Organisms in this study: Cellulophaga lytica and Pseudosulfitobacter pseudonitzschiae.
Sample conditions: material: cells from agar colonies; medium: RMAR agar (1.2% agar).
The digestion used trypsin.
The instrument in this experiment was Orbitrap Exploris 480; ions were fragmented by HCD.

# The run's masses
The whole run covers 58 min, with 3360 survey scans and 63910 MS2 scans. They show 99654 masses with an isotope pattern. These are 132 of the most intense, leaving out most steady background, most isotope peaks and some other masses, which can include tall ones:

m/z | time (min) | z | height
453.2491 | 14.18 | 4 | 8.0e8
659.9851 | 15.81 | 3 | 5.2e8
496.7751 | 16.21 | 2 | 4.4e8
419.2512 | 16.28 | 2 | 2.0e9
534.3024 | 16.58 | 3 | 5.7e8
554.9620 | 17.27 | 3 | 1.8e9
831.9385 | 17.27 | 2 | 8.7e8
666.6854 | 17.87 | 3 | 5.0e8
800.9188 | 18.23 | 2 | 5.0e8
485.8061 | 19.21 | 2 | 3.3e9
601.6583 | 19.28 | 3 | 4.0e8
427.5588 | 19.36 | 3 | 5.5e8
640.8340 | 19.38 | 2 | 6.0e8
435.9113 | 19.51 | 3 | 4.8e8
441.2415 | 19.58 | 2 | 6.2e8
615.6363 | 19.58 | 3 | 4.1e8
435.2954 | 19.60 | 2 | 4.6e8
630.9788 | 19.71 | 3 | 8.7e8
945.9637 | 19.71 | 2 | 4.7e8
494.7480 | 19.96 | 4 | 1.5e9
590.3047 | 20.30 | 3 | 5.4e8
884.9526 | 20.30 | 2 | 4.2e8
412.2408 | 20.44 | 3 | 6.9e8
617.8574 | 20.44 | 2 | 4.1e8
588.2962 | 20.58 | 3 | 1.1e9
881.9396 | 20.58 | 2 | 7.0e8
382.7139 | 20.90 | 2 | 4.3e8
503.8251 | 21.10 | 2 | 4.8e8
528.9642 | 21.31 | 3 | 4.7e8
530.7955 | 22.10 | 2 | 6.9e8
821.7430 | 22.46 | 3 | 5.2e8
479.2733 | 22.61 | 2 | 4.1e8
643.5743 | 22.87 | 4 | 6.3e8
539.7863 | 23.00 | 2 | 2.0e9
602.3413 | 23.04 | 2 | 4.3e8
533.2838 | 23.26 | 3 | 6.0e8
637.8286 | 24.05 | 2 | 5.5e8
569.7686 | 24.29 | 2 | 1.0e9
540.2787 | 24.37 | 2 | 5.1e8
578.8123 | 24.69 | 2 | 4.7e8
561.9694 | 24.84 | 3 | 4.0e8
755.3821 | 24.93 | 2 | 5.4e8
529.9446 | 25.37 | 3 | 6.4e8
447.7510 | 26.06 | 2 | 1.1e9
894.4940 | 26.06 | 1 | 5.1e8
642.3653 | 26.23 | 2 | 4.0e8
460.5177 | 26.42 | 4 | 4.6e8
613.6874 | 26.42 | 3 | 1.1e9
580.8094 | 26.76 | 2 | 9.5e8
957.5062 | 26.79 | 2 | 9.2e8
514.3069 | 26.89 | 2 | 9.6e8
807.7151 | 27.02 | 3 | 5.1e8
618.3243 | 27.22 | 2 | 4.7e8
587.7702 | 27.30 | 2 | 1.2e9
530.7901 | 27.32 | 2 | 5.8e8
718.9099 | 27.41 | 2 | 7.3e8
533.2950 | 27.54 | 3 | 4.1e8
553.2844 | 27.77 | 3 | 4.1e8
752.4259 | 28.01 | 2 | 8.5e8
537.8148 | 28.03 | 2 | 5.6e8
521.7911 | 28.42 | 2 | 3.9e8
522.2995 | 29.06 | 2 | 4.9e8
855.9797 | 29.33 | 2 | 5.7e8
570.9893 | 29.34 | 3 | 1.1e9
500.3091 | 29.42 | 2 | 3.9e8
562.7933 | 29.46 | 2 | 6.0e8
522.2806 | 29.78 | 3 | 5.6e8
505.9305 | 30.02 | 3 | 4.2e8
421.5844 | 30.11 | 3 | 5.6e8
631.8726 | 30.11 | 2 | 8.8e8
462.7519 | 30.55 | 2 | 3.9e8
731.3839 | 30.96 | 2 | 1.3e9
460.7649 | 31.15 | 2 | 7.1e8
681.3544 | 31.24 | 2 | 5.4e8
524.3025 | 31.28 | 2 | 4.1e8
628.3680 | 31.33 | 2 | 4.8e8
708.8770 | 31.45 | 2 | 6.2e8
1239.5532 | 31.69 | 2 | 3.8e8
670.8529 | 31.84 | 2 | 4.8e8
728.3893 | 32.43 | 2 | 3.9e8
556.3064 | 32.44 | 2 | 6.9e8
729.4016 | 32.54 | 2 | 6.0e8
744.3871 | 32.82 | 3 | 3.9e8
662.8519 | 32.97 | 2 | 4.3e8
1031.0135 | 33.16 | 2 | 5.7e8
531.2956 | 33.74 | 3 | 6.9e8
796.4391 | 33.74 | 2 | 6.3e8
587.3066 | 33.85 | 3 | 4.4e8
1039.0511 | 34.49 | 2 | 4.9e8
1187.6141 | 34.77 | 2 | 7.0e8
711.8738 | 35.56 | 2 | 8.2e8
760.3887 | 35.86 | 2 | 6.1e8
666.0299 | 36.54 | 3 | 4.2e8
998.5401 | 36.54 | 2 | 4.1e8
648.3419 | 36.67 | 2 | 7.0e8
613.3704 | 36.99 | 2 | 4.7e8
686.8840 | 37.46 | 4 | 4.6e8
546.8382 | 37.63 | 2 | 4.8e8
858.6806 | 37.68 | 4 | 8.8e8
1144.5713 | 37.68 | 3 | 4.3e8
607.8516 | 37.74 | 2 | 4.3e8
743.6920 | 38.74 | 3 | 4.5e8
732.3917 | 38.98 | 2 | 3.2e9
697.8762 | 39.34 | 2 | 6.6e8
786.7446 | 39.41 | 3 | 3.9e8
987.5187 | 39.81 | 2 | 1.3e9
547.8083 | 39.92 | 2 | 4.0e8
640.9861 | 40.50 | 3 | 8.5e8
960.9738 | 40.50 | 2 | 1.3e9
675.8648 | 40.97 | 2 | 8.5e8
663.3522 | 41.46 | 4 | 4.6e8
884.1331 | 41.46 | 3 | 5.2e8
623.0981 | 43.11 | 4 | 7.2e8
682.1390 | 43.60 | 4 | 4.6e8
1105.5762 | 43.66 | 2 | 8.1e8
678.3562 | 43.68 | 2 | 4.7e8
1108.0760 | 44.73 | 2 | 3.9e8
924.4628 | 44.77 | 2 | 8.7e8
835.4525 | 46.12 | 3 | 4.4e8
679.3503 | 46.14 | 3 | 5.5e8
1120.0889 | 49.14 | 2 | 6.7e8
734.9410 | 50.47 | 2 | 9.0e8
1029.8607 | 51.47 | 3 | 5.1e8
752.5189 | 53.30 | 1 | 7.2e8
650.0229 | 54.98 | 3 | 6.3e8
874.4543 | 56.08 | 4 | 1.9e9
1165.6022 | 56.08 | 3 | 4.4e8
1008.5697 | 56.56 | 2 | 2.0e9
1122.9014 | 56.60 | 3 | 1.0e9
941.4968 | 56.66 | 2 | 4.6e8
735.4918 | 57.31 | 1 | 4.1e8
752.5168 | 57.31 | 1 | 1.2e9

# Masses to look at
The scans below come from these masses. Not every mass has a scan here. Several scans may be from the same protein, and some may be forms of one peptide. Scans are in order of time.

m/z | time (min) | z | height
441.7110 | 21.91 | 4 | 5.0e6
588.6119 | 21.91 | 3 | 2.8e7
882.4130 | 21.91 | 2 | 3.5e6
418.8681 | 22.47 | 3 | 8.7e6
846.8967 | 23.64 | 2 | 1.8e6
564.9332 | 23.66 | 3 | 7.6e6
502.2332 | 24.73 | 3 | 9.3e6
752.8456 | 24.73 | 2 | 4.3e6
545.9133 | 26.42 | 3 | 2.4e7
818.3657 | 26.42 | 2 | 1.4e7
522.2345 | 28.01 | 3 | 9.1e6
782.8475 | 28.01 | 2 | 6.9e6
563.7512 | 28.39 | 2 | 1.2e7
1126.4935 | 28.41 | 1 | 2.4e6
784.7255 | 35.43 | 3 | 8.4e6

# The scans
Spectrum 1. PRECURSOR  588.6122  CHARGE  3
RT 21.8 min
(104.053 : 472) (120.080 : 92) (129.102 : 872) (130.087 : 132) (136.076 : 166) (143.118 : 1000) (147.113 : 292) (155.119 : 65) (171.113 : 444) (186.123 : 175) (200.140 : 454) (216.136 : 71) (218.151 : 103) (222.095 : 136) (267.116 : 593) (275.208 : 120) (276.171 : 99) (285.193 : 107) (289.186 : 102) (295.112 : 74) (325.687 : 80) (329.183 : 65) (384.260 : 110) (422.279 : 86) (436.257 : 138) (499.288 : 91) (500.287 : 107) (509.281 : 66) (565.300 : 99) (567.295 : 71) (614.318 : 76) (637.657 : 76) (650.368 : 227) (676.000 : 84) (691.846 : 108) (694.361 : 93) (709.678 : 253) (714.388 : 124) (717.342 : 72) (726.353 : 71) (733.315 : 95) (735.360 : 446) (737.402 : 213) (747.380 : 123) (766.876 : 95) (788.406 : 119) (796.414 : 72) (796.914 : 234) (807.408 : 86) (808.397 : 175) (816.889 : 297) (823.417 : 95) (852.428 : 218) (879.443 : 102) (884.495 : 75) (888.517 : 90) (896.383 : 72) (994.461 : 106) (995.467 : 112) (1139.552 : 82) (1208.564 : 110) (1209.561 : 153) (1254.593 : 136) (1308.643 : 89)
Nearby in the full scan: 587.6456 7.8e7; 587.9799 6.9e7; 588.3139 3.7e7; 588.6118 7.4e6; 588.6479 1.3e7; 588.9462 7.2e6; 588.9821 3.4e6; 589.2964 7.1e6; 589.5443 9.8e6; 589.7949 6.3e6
Candidate: MYSKDC[+71.0371]LDSPMFKK [very likely]
Ions assigned: 129.102 (y(1)-H2O), 267.116 (a(2)), 104.053 (immonium M), 735.360 (y(12) 2+), 816.889 (y(13) 2+), 147.113 (y(1)), 650.368 (y(5)), 852.428 (y(7)), 737.402 (y(6)), 136.076 (immonium Y), 1254.593 (y(10)), 130.087 (y(1)-NH3), 275.208 (y(2)), 691.846 (y(11) 2+), 120.080 (immonium F), 422.279 (y(3)), 1139.552 (y(9)), 325.687 (y(5) 2+), 295.112 (b(2)), 726.353 (y(12)-H2O 2+)

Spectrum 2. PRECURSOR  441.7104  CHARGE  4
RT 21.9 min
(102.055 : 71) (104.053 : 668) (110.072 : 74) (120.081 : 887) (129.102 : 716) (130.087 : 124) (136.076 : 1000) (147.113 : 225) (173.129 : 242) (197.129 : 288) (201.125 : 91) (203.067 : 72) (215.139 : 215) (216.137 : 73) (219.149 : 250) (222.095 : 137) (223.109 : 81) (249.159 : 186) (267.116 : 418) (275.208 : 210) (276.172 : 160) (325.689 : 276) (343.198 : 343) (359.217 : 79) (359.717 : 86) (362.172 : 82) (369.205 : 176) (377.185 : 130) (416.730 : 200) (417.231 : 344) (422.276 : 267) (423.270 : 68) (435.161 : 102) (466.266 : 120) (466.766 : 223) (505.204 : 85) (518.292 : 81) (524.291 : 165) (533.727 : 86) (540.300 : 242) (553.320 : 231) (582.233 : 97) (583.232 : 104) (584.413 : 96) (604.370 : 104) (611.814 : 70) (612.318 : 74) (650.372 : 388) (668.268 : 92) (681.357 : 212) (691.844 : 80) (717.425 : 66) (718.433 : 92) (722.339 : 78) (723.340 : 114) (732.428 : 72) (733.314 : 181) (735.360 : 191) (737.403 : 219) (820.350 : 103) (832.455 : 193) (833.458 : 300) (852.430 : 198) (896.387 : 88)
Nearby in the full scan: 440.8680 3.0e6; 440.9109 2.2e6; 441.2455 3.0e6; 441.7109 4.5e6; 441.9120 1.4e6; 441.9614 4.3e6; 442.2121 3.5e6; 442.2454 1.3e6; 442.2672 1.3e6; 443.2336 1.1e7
Same neutral mass as scan 1, at another charge and at about the same time. Recurring here: scan 1's y(2), y(3), y(5), y(5) 2+, y(6), y(7), y(11) 2+ and y(12) 2+.
Candidate: MYSKDC[+71.0371]LDSPMFKK [very likely]
Ions assigned: 136.076 (immonium Y), 120.081 (immonium F), 129.102 (y(1)-H2O), 104.053 (immonium M), 267.116 (a(2)), 650.372 (y(5)), 325.689 (y(5) 2+), 422.276 (y(3)), 553.320 (y(4)), 147.113 (y(1)), 737.403 (y(6)), 275.208 (y(2)), 852.430 (y(7)), 735.360 (y(12) 2+), 369.205 (y(6) 2+), 276.172 (int. FK), 130.087 (y(1)-NH3), 691.844 (y(11) 2+), 203.067 (int. DS)

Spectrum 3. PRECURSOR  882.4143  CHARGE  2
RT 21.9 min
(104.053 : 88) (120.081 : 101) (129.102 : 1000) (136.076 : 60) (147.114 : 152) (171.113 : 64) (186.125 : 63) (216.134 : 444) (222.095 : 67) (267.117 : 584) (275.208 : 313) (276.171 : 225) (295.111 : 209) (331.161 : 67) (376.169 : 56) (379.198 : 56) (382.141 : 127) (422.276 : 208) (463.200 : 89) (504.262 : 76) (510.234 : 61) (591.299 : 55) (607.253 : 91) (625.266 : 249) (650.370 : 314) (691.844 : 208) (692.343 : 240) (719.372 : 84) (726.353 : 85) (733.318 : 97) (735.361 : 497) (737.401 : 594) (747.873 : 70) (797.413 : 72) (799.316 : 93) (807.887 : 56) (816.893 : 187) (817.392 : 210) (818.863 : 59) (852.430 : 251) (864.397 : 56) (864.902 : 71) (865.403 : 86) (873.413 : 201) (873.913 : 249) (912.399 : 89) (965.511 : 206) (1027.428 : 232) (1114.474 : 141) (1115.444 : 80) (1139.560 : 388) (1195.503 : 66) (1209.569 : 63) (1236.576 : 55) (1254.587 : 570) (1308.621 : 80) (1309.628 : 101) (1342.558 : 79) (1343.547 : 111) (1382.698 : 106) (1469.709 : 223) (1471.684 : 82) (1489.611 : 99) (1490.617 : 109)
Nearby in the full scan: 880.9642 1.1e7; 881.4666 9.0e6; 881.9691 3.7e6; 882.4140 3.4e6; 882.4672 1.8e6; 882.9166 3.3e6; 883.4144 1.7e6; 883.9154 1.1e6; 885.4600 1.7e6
The same neutral mass as scan 1, at another charge and at about the same time. Shared peaks include scan 1's y(5), y(6), y(7), y(9), y(10), y(11) 2+, y(12) 2+ and y(13) 2+.
Candidate: MYSKDC[+71.0371]LDSPMFKK [very likely]
Ions assigned: 129.102 (y(1)-H2O), 737.401 (y(6)), 267.117 (a(2)), 1254.587 (y(10)), 735.361 (y(12) 2+), 216.134 (int. SK), 1139.560 (y(9)), 650.370 (y(5)), 275.208 (y(2)), 852.430 (y(7)), 625.266 (b(5)), 873.913 (p-NH3 2+), 692.343 (y(11) 2+ isotope), 1027.428 (b(8)), 276.171 (int. FK), 1469.709 (y(12)), 817.392 (y(13) 2+ isotope), 295.111 (b(2)), 422.276 (y(3)), 691.844 (y(11) 2+), 965.511 (y(8)), 873.413 (p-H2O 2+), 816.893 (y(13) 2+), 147.114 (y(1)), 382.141 (b(3)), 1490.617 (b(12) isotope), 1382.698 (y(11)), 120.081 (immonium F), 1489.611 (b(12)), 799.316 (b(6)), 607.253 (b(5)-H2O), 463.200 (int. SPMF), 912.399 (b(7)), 104.053 (immonium M), 726.353 (y(12)-H2O 2+), 1342.558 (b(11)), 504.262 (int. PMFK), 331.161 (int. SKD), 510.234 (b(4)), 136.076 (immonium Y), 376.169 (int. PMF), 807.887 (y(13)-H2O 2+), 379.198 (int. YSK), 1236.576 (y(10)-H2O)

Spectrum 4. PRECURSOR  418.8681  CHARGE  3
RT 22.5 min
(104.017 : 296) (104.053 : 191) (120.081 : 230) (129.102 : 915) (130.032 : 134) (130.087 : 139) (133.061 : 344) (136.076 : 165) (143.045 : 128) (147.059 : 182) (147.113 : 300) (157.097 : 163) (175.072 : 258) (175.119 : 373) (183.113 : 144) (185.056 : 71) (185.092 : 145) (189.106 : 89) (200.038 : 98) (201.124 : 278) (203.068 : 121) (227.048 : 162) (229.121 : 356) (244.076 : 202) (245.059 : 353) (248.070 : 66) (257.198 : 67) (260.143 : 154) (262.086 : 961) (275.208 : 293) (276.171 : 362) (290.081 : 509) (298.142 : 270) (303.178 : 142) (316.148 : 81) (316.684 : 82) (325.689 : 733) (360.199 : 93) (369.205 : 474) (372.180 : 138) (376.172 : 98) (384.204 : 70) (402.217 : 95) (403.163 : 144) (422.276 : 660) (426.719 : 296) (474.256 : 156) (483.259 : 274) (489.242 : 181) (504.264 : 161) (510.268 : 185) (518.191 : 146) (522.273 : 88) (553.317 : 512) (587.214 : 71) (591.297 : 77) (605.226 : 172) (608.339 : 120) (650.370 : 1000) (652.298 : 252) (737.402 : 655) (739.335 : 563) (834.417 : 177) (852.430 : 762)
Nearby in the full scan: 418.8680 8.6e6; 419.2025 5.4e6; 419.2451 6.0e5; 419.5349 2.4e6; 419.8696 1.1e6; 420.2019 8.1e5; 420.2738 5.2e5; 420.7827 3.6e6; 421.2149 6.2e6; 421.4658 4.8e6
Relative to scan 2, this peptide measures about 509.23 Da lighter. The peaks in common include that scan's y(2), y(3), y(4), y(5), y(5) 2+, y(6), y(6) 2+ and y(7).
Candidate: DC[+71.0371]LDSPMFKK [very likely]
Ions assigned: 650.370 (y(5)), 262.086 (a(2)), 129.102 (y(1)-H2O), 852.430 (y(7)), 325.689 (y(5) 2+), 422.276 (y(3)), 737.402 (y(6)), 553.317 (y(4)), 290.081 (b(2)), 369.205 (y(6) 2+), 276.171 (int. FK), 147.113 (y(1)), 426.719 (y(7) 2+), 275.208 (y(2)), 483.259 (y(8) 2+), 298.142 (int. LDS-H2O), 175.072 (int. DS-CO), 120.081 (immonium F), 104.053 (immonium M), 834.417 (y(7)-H2O), 605.226 (b(5)), 157.097 (int. SP-CO), 504.264 (int. PMFK), 474.256 (y(8)-H2O 2+), 518.191 (b(4)), 185.092 (int. SP), 403.163 (b(3)), 130.087 (y(1)-NH3), 203.068 (int. DS), 376.172 (int. PMF), 360.199 (y(6)-H2O 2+), 316.148 (int. LDS), 185.056 (int. DS-H2O), 587.214 (b(5)-H2O), 257.198 (y(2)-H2O)

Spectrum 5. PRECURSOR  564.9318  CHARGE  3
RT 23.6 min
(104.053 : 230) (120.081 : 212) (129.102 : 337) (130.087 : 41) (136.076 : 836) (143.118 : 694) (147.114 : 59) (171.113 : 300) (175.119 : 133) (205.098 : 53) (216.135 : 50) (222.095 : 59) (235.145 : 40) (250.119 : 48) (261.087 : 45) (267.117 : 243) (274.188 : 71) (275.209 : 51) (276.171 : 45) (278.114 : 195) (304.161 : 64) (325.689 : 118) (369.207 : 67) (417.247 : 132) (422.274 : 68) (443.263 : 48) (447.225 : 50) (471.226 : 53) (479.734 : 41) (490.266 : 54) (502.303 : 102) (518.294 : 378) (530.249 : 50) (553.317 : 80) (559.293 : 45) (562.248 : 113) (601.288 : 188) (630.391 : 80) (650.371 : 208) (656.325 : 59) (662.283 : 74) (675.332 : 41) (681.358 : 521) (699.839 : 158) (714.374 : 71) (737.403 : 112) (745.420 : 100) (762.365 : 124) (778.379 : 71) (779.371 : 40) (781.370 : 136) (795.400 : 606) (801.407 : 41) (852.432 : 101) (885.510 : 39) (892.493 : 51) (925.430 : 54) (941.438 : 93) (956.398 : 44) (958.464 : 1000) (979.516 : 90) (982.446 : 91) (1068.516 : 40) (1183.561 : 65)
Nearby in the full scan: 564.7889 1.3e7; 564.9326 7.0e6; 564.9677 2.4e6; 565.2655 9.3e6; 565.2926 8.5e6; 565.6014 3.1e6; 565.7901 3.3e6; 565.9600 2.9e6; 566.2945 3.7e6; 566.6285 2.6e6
Compared with scan 2, the neutral mass is about 71.04 Da lighter. Shared peaks include scan 2's y(2), y(3), y(4), y(5), y(5) 2+, y(6), y(6) 2+ and y(7). Shifted by that mass, divided by the ion's charge: that scan's y(11) 2+ to 656.325, y(12) 2+ to 699.839.
Candidate: MYSKDCLDSPMFKK [very likely]
Ions assigned: 136.076 (immonium Y), 129.102 (y(1)-H2O), 267.117 (a(2)), 104.053 (immonium M), 120.081 (immonium F), 650.371 (y(5)), 699.839 (y(12) 2+), 781.370 (y(13) 2+), 325.689 (y(5) 2+), 737.403 (y(6)), 852.432 (y(7)), 553.317 (y(4)), 422.274 (y(3)), 369.207 (y(6) 2+), 1183.561 (y(10)), 656.325 (y(11) 2+), 147.114 (y(1)), 275.209 (y(2)), 956.398 (b(8)), 130.087 (y(1)-NH3), 1068.516 (y(9))

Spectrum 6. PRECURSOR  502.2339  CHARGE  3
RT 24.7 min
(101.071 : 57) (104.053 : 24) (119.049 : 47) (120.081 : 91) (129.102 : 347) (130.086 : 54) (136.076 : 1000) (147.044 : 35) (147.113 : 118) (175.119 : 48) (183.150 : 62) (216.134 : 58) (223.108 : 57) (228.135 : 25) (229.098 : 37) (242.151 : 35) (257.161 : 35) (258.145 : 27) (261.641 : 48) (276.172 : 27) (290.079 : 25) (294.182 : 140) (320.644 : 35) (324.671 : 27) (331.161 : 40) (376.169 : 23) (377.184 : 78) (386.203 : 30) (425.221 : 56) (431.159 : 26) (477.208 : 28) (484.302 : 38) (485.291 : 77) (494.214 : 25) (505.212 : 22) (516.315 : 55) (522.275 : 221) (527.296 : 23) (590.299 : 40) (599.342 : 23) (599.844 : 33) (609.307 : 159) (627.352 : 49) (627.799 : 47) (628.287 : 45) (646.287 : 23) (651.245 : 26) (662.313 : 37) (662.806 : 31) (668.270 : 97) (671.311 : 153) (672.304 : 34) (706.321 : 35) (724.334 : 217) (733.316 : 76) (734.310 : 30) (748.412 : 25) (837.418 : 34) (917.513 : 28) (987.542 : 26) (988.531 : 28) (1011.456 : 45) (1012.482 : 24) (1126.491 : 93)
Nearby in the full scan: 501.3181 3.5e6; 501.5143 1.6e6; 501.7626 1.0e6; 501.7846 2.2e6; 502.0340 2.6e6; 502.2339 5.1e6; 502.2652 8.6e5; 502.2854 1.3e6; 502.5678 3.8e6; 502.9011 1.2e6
Candidate: YSKDC[+71.0371]LDSPMFK [very likely]
Ions assigned: 136.076 (immonium Y), 129.102 (y(1)-H2O), 522.275 (y(4)), 724.334 (y(6)), 609.307 (y(5)), 671.311 (y(11) 2+), 294.182 (y(2)), 147.113 (y(1)), 668.270 (b(5)), 1126.491 (y(9)), 120.081 (immonium F), 216.134 (int. SK), 223.108 (a(2)), 425.221 (y(3)), 130.086 (y(1)-NH3), 261.641 (y(4) 2+), 627.799 (y(10) 2+), 1011.456 (y(8)), 331.161 (int. SKD), 662.313 (y(11)-H2O 2+), 706.321 (y(6)-H2O), 837.418 (y(7)), 662.806 (y(11)-NH3 2+), 276.172 (y(2)-H2O), 651.245 (b(5)-NH3), 431.159 (int. DSPM), 290.079 (int. DC[+71.0371]), 104.053 (immonium M), 376.169 (y(9) 3+), 505.212 (int. SKDC[+71.0371])

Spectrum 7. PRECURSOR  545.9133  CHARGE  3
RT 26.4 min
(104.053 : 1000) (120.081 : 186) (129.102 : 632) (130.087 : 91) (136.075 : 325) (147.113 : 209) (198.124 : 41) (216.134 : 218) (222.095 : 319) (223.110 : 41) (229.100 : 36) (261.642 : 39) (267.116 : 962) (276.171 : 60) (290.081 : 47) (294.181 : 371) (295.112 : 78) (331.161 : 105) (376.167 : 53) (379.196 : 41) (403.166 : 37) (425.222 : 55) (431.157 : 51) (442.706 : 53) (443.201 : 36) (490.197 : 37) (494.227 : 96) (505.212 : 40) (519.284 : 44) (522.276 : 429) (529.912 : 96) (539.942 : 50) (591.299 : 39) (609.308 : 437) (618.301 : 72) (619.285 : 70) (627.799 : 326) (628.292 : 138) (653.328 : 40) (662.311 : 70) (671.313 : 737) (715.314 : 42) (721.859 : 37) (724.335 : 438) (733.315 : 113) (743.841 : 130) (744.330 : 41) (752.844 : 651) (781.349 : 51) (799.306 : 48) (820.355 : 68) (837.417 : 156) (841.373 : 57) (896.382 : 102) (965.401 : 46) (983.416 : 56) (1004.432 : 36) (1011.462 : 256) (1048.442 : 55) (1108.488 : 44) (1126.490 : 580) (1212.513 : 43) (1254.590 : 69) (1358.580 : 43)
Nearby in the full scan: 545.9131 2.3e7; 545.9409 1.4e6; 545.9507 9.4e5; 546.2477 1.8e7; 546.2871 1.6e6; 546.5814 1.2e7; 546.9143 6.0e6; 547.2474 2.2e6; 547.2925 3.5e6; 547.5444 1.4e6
Relative to scan 2, the neutral mass is about 128.09 Da lighter. Recurring here: that scan's y(1). Shifted by that mass, divided by the ion's charge: scan 2's y(3) to 294.181 (y(2) here), y(4) to 425.222 (y(3) here), y(5) to 522.276 (y(4) here), y(5) 2+ to 261.642 (y(4) 2+ here), y(6) to 609.308 (y(5) here).
Candidate: MYSKDC[+71.0371]LDSPMFK [very likely]
Ions assigned: 104.053 (immonium M), 267.116 (a(2)), 671.313 (y(11) 2+), 752.844 (y(12) 2+), 129.102 (y(1)-H2O), 1126.490 (y(9)), 724.335 (y(6)), 609.308 (y(5)), 522.276 (y(4)), 294.181 (y(2)), 627.799 (y(10) 2+), 136.075 (immonium Y), 1011.462 (y(8)), 216.134 (int. SK), 147.113 (y(1)), 120.081 (immonium F), 837.417 (y(7)), 743.841 (y(12)-H2O 2+), 331.161 (int. SKD), 494.227 (int. YSKD), 130.087 (y(1)-NH3), 295.112 (b(2)), 662.311 (y(11)-H2O 2+), 619.285 (y(10)-NH3 2+), 1254.590 (y(10)), 276.171 (y(2)-H2O), 425.222 (y(3)), 376.167 (int. PMF), 431.157 (int. DSPM), 799.306 (b(6)), 290.081 (int. DC[+71.0371]), 1108.488 (y(9)-H2O), 198.124 (int. SK-H2O), 744.330 (y(12)-NH3 2+), 379.196 (int. YSK), 505.212 (b(8)-H2O 2+), 261.642 (y(4) 2+), 591.299 (y(5)-H2O), 403.166 (int. DC[+71.0371]L), 490.197 (int. C[+71.0371]LDS), 229.100 (int. PM)

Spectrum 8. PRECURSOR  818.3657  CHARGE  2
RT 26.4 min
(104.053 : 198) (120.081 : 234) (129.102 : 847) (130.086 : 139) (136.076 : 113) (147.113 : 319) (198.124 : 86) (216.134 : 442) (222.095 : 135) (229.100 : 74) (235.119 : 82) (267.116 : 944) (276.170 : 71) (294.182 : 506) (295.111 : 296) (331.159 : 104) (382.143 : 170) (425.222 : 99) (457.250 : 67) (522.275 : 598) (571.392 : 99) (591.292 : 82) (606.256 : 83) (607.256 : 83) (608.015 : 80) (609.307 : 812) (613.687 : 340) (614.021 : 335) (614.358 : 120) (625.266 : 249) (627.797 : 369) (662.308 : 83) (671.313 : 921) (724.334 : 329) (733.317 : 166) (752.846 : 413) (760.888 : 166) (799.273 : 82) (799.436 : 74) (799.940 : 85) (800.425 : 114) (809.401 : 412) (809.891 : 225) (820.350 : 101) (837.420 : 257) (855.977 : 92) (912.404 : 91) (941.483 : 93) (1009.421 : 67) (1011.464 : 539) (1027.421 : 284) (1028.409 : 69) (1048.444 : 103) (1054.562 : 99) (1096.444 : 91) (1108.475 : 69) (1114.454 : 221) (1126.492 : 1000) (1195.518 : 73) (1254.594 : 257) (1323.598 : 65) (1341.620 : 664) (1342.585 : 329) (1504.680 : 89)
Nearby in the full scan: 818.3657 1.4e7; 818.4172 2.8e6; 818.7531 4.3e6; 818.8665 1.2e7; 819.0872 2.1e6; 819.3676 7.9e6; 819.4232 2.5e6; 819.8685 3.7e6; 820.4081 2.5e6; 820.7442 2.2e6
The same neutral mass as scan 7, in a different charge state and at about the same time. Recurring here: scan 7's y(6), y(7), y(8), y(9), y(10), y(10) 2+, y(11) 2+ and y(12) 2+.
Candidate: MYSKDC[+71.0371]LDSPMFK [very likely]
Ions assigned: 1126.492 (y(9)), 267.116 (a(2)), 671.313 (y(11) 2+), 129.102 (y(1)-H2O), 609.307 (y(5)), 1341.620 (y(11)), 522.275 (y(4)), 1011.464 (y(8)), 294.182 (y(2)), 216.134 (int. SK), 752.846 (y(12) 2+), 627.797 (y(10) 2+), 724.334 (y(6)), 147.113 (y(1)), 295.111 (b(2)), 1027.421 (b(8)), 1254.594 (y(10)), 837.420 (y(7)), 625.266 (b(5)), 120.081 (immonium F), 1114.454 (b(9)), 104.053 (immonium M), 382.143 (b(3)), 130.086 (y(1)-NH3), 136.076 (immonium Y), 331.159 (int. SKD), 425.222 (y(3)), 1096.444 (b(9)-H2O), 912.404 (b(7)), 1504.680 (y(12)), 198.124 (int. SK-H2O), 607.256 (b(5)-H2O), 606.256 (b(10) 2+), 662.308 (y(11)-H2O 2+), 591.292 (y(5)-H2O), 229.100 (int. PM), 276.170 (y(2)-H2O), 1108.475 (y(9)-H2O), 1009.421 (b(8)-H2O), 1323.598 (y(11)-H2O)

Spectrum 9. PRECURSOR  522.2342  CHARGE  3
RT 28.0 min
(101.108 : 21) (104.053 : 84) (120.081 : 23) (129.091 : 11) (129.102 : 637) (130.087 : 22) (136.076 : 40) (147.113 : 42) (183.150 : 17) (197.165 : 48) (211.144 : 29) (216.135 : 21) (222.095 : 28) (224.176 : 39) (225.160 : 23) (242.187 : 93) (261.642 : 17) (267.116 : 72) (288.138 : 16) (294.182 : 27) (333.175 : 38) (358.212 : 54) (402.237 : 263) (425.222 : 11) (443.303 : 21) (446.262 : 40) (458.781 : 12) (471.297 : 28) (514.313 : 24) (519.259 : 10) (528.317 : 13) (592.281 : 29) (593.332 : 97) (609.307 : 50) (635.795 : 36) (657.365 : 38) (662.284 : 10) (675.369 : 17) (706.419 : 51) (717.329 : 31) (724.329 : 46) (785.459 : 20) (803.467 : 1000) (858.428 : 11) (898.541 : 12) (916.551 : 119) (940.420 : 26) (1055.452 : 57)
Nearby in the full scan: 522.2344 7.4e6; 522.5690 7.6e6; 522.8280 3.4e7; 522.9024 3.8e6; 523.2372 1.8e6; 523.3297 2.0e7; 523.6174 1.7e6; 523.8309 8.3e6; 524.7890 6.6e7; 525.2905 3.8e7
Relative to scan 8, this peptide measures about 71.04 Da lighter. Recurring here: scan 8's y(1), y(2), y(3), y(5) and y(6). Moved by the same mass, divided by the ion's charge: scan 8's y(8) to 940.420, y(9) to 1055.452, y(10) 2+ to 592.281, y(11) 2+ to 635.795, y(12) 2+ to 717.329.
Candidate: MYSKDCLDSPMFK [very likely]
Ions assigned: 129.102 (y(1)-H2O), 104.053 (immonium M), 267.116 (a(2)), 1055.452 (y(9)), 609.307 (y(5)), 724.329 (y(6)), 147.113 (y(1)), 136.076 (immonium Y), 635.795 (y(11) 2+), 717.329 (y(12) 2+), 592.281 (y(10) 2+), 294.182 (y(2)), 940.420 (y(8)), 120.081 (immonium F), 130.087 (y(1)-NH3), 101.108 (immonium K), 261.642 (y(4) 2+), 425.222 (y(3))

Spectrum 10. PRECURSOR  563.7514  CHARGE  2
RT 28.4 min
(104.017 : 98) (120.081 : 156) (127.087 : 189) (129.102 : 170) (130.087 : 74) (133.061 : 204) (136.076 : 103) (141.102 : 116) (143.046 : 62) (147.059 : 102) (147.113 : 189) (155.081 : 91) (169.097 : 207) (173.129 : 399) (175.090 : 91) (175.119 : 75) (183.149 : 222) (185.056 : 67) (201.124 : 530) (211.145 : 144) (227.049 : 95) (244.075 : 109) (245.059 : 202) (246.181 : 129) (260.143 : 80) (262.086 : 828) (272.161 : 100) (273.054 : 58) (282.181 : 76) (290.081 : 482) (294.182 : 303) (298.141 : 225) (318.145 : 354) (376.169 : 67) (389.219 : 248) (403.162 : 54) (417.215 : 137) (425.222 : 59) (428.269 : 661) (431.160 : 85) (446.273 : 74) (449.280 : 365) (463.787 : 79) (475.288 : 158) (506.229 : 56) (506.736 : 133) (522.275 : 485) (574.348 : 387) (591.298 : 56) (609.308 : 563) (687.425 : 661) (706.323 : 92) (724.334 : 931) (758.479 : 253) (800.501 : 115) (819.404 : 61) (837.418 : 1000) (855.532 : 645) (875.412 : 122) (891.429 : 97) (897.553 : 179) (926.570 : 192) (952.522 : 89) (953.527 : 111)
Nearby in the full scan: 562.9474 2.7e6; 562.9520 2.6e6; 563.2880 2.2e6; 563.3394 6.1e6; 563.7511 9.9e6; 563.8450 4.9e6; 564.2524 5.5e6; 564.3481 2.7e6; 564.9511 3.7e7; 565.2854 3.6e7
Relative to scan 4, this peptide measures about 128.09 Da lighter. Shared peaks include scan 4's b(2), b(3) and y(1). Shifted by that mass: that scan's y(3) to 294.182 (y(2) here), y(4) to 425.222 (y(3) here), y(5) to 522.275 (y(4) here), y(6) to 609.308 (y(5) here), y(7) to 724.334 (y(6) here).
Candidate: DC[+71.0371]LDSPMFK [very likely]
Ions assigned: 837.418 (y(7)), 724.334 (y(6)), 262.086 (a(2)), 609.308 (y(5)), 522.275 (y(4)), 290.081 (b(2)), 294.182 (y(2)), 147.113 (y(1)), 129.102 (y(1)-H2O), 120.081 (immonium F), 706.323 (y(6)-H2O), 431.160 (int. DSPM), 130.087 (y(1)-NH3), 376.169 (int. PMF), 819.404 (y(7)-H2O), 425.222 (y(3)), 591.298 (y(5)-H2O), 403.162 (b(3))

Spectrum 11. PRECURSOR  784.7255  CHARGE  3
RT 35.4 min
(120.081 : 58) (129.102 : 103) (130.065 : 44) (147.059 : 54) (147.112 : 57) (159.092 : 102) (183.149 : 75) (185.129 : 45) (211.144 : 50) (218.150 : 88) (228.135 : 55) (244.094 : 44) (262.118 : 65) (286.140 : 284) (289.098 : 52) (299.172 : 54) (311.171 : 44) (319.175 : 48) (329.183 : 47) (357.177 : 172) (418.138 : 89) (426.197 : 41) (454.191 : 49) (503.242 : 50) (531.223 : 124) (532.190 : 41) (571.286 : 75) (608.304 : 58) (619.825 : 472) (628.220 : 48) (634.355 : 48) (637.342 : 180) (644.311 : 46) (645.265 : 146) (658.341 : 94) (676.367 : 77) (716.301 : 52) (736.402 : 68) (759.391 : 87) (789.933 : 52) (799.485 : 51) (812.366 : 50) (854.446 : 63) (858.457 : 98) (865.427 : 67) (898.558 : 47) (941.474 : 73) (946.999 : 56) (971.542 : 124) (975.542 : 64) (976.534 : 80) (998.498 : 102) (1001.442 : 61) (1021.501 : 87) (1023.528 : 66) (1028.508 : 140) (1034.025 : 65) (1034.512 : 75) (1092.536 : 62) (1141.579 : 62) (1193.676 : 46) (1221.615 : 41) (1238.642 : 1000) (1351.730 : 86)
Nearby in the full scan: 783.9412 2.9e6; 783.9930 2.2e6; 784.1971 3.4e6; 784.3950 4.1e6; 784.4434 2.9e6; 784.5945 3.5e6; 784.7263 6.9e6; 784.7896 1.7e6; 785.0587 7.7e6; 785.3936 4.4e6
Candidate: GDLANC[+71.0371]ENLIPLYEKNFEAK [very likely]
Ions assigned: 1238.642 (y(10)), 619.825 (y(10) 2+), 286.140 (b(3)), 357.177 (b(4)), 645.265 (b(6)), 1028.508 (y(8)), 531.223 (int. C[+71.0371]ENL), 129.102 (y(1)-H2O), 998.498 (y(16) 2+), 418.138 (int. NC[+71.0371]E), 218.150 (y(2)), 1351.730 (y(11)), 676.367 (y(11) 2+), 183.149 (int. IP-CO), 941.474 (y(15) 2+), 736.402 (y(6)), 1034.025 (y(17) 2+), 262.118 (int. NF), 854.446 (y(14) 2+), 1141.579 (y(9)), 1001.442 (b(9)), 120.081 (immonium F), 608.304 (y(5)), 147.112 (y(1)), 228.135 (int. NL), 299.172 (int. LAN), 789.933 (y(13) 2+), 289.098 (int. NC[+71.0371]), 211.144 (int. IP), 454.191 (b(5)-NH3), 329.183 (y(3)-H2O), 185.129 (int. LA), 244.094 (int. EN), 1221.615 (y(10)-NH3)

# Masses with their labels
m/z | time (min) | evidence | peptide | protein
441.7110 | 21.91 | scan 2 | MYSKDC[+71.0371]LDSPMFKK | TPR domain protein (F0RCF5)
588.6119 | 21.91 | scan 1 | MYSKDC[+71.0371]LDSPMFKK | TPR domain protein (F0RCF5)
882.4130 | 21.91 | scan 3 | MYSKDC[+71.0371]LDSPMFKK | TPR domain protein (F0RCF5)
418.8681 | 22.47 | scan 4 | DC[+71.0371]LDSPMFKK | TPR domain protein (F0RCF5)
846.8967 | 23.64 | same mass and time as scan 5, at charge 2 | MYSKDCLDSPMFKK | TPR domain protein (F0RCF5)
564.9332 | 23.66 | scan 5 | MYSKDCLDSPMFKK | TPR domain protein (F0RCF5)
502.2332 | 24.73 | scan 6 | YSKDC[+71.0371]LDSPMFK | TPR domain protein (F0RCF5)
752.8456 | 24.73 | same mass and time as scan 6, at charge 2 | YSKDC[+71.0371]LDSPMFK | TPR domain protein (F0RCF5)
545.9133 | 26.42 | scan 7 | MYSKDC[+71.0371]LDSPMFK | TPR domain protein (F0RCF5)
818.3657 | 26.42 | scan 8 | MYSKDC[+71.0371]LDSPMFK | TPR domain protein (F0RCF5)
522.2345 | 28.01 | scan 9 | MYSKDCLDSPMFK | TPR domain protein (F0RCF5)
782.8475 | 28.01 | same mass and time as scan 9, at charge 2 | MYSKDCLDSPMFK | TPR domain protein (F0RCF5)
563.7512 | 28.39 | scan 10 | DC[+71.0371]LDSPMFK | TPR domain protein (F0RCF5)
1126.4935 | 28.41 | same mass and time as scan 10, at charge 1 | DC[+71.0371]LDSPMFK | TPR domain protein (F0RCF5)
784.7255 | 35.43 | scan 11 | GDLANC[+71.0371]ENLIPLYEKNFEAK | TPR domain protein (F0RCF5)

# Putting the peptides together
- Scans 1, 2, 3, 4, 5, 6, 7, 8, 9, 10 and 11: 6 peptides of TPR domain protein (Celly_0800, F0RCF5). These scans cover residues 243-262 and 276-289 of its 462 residues.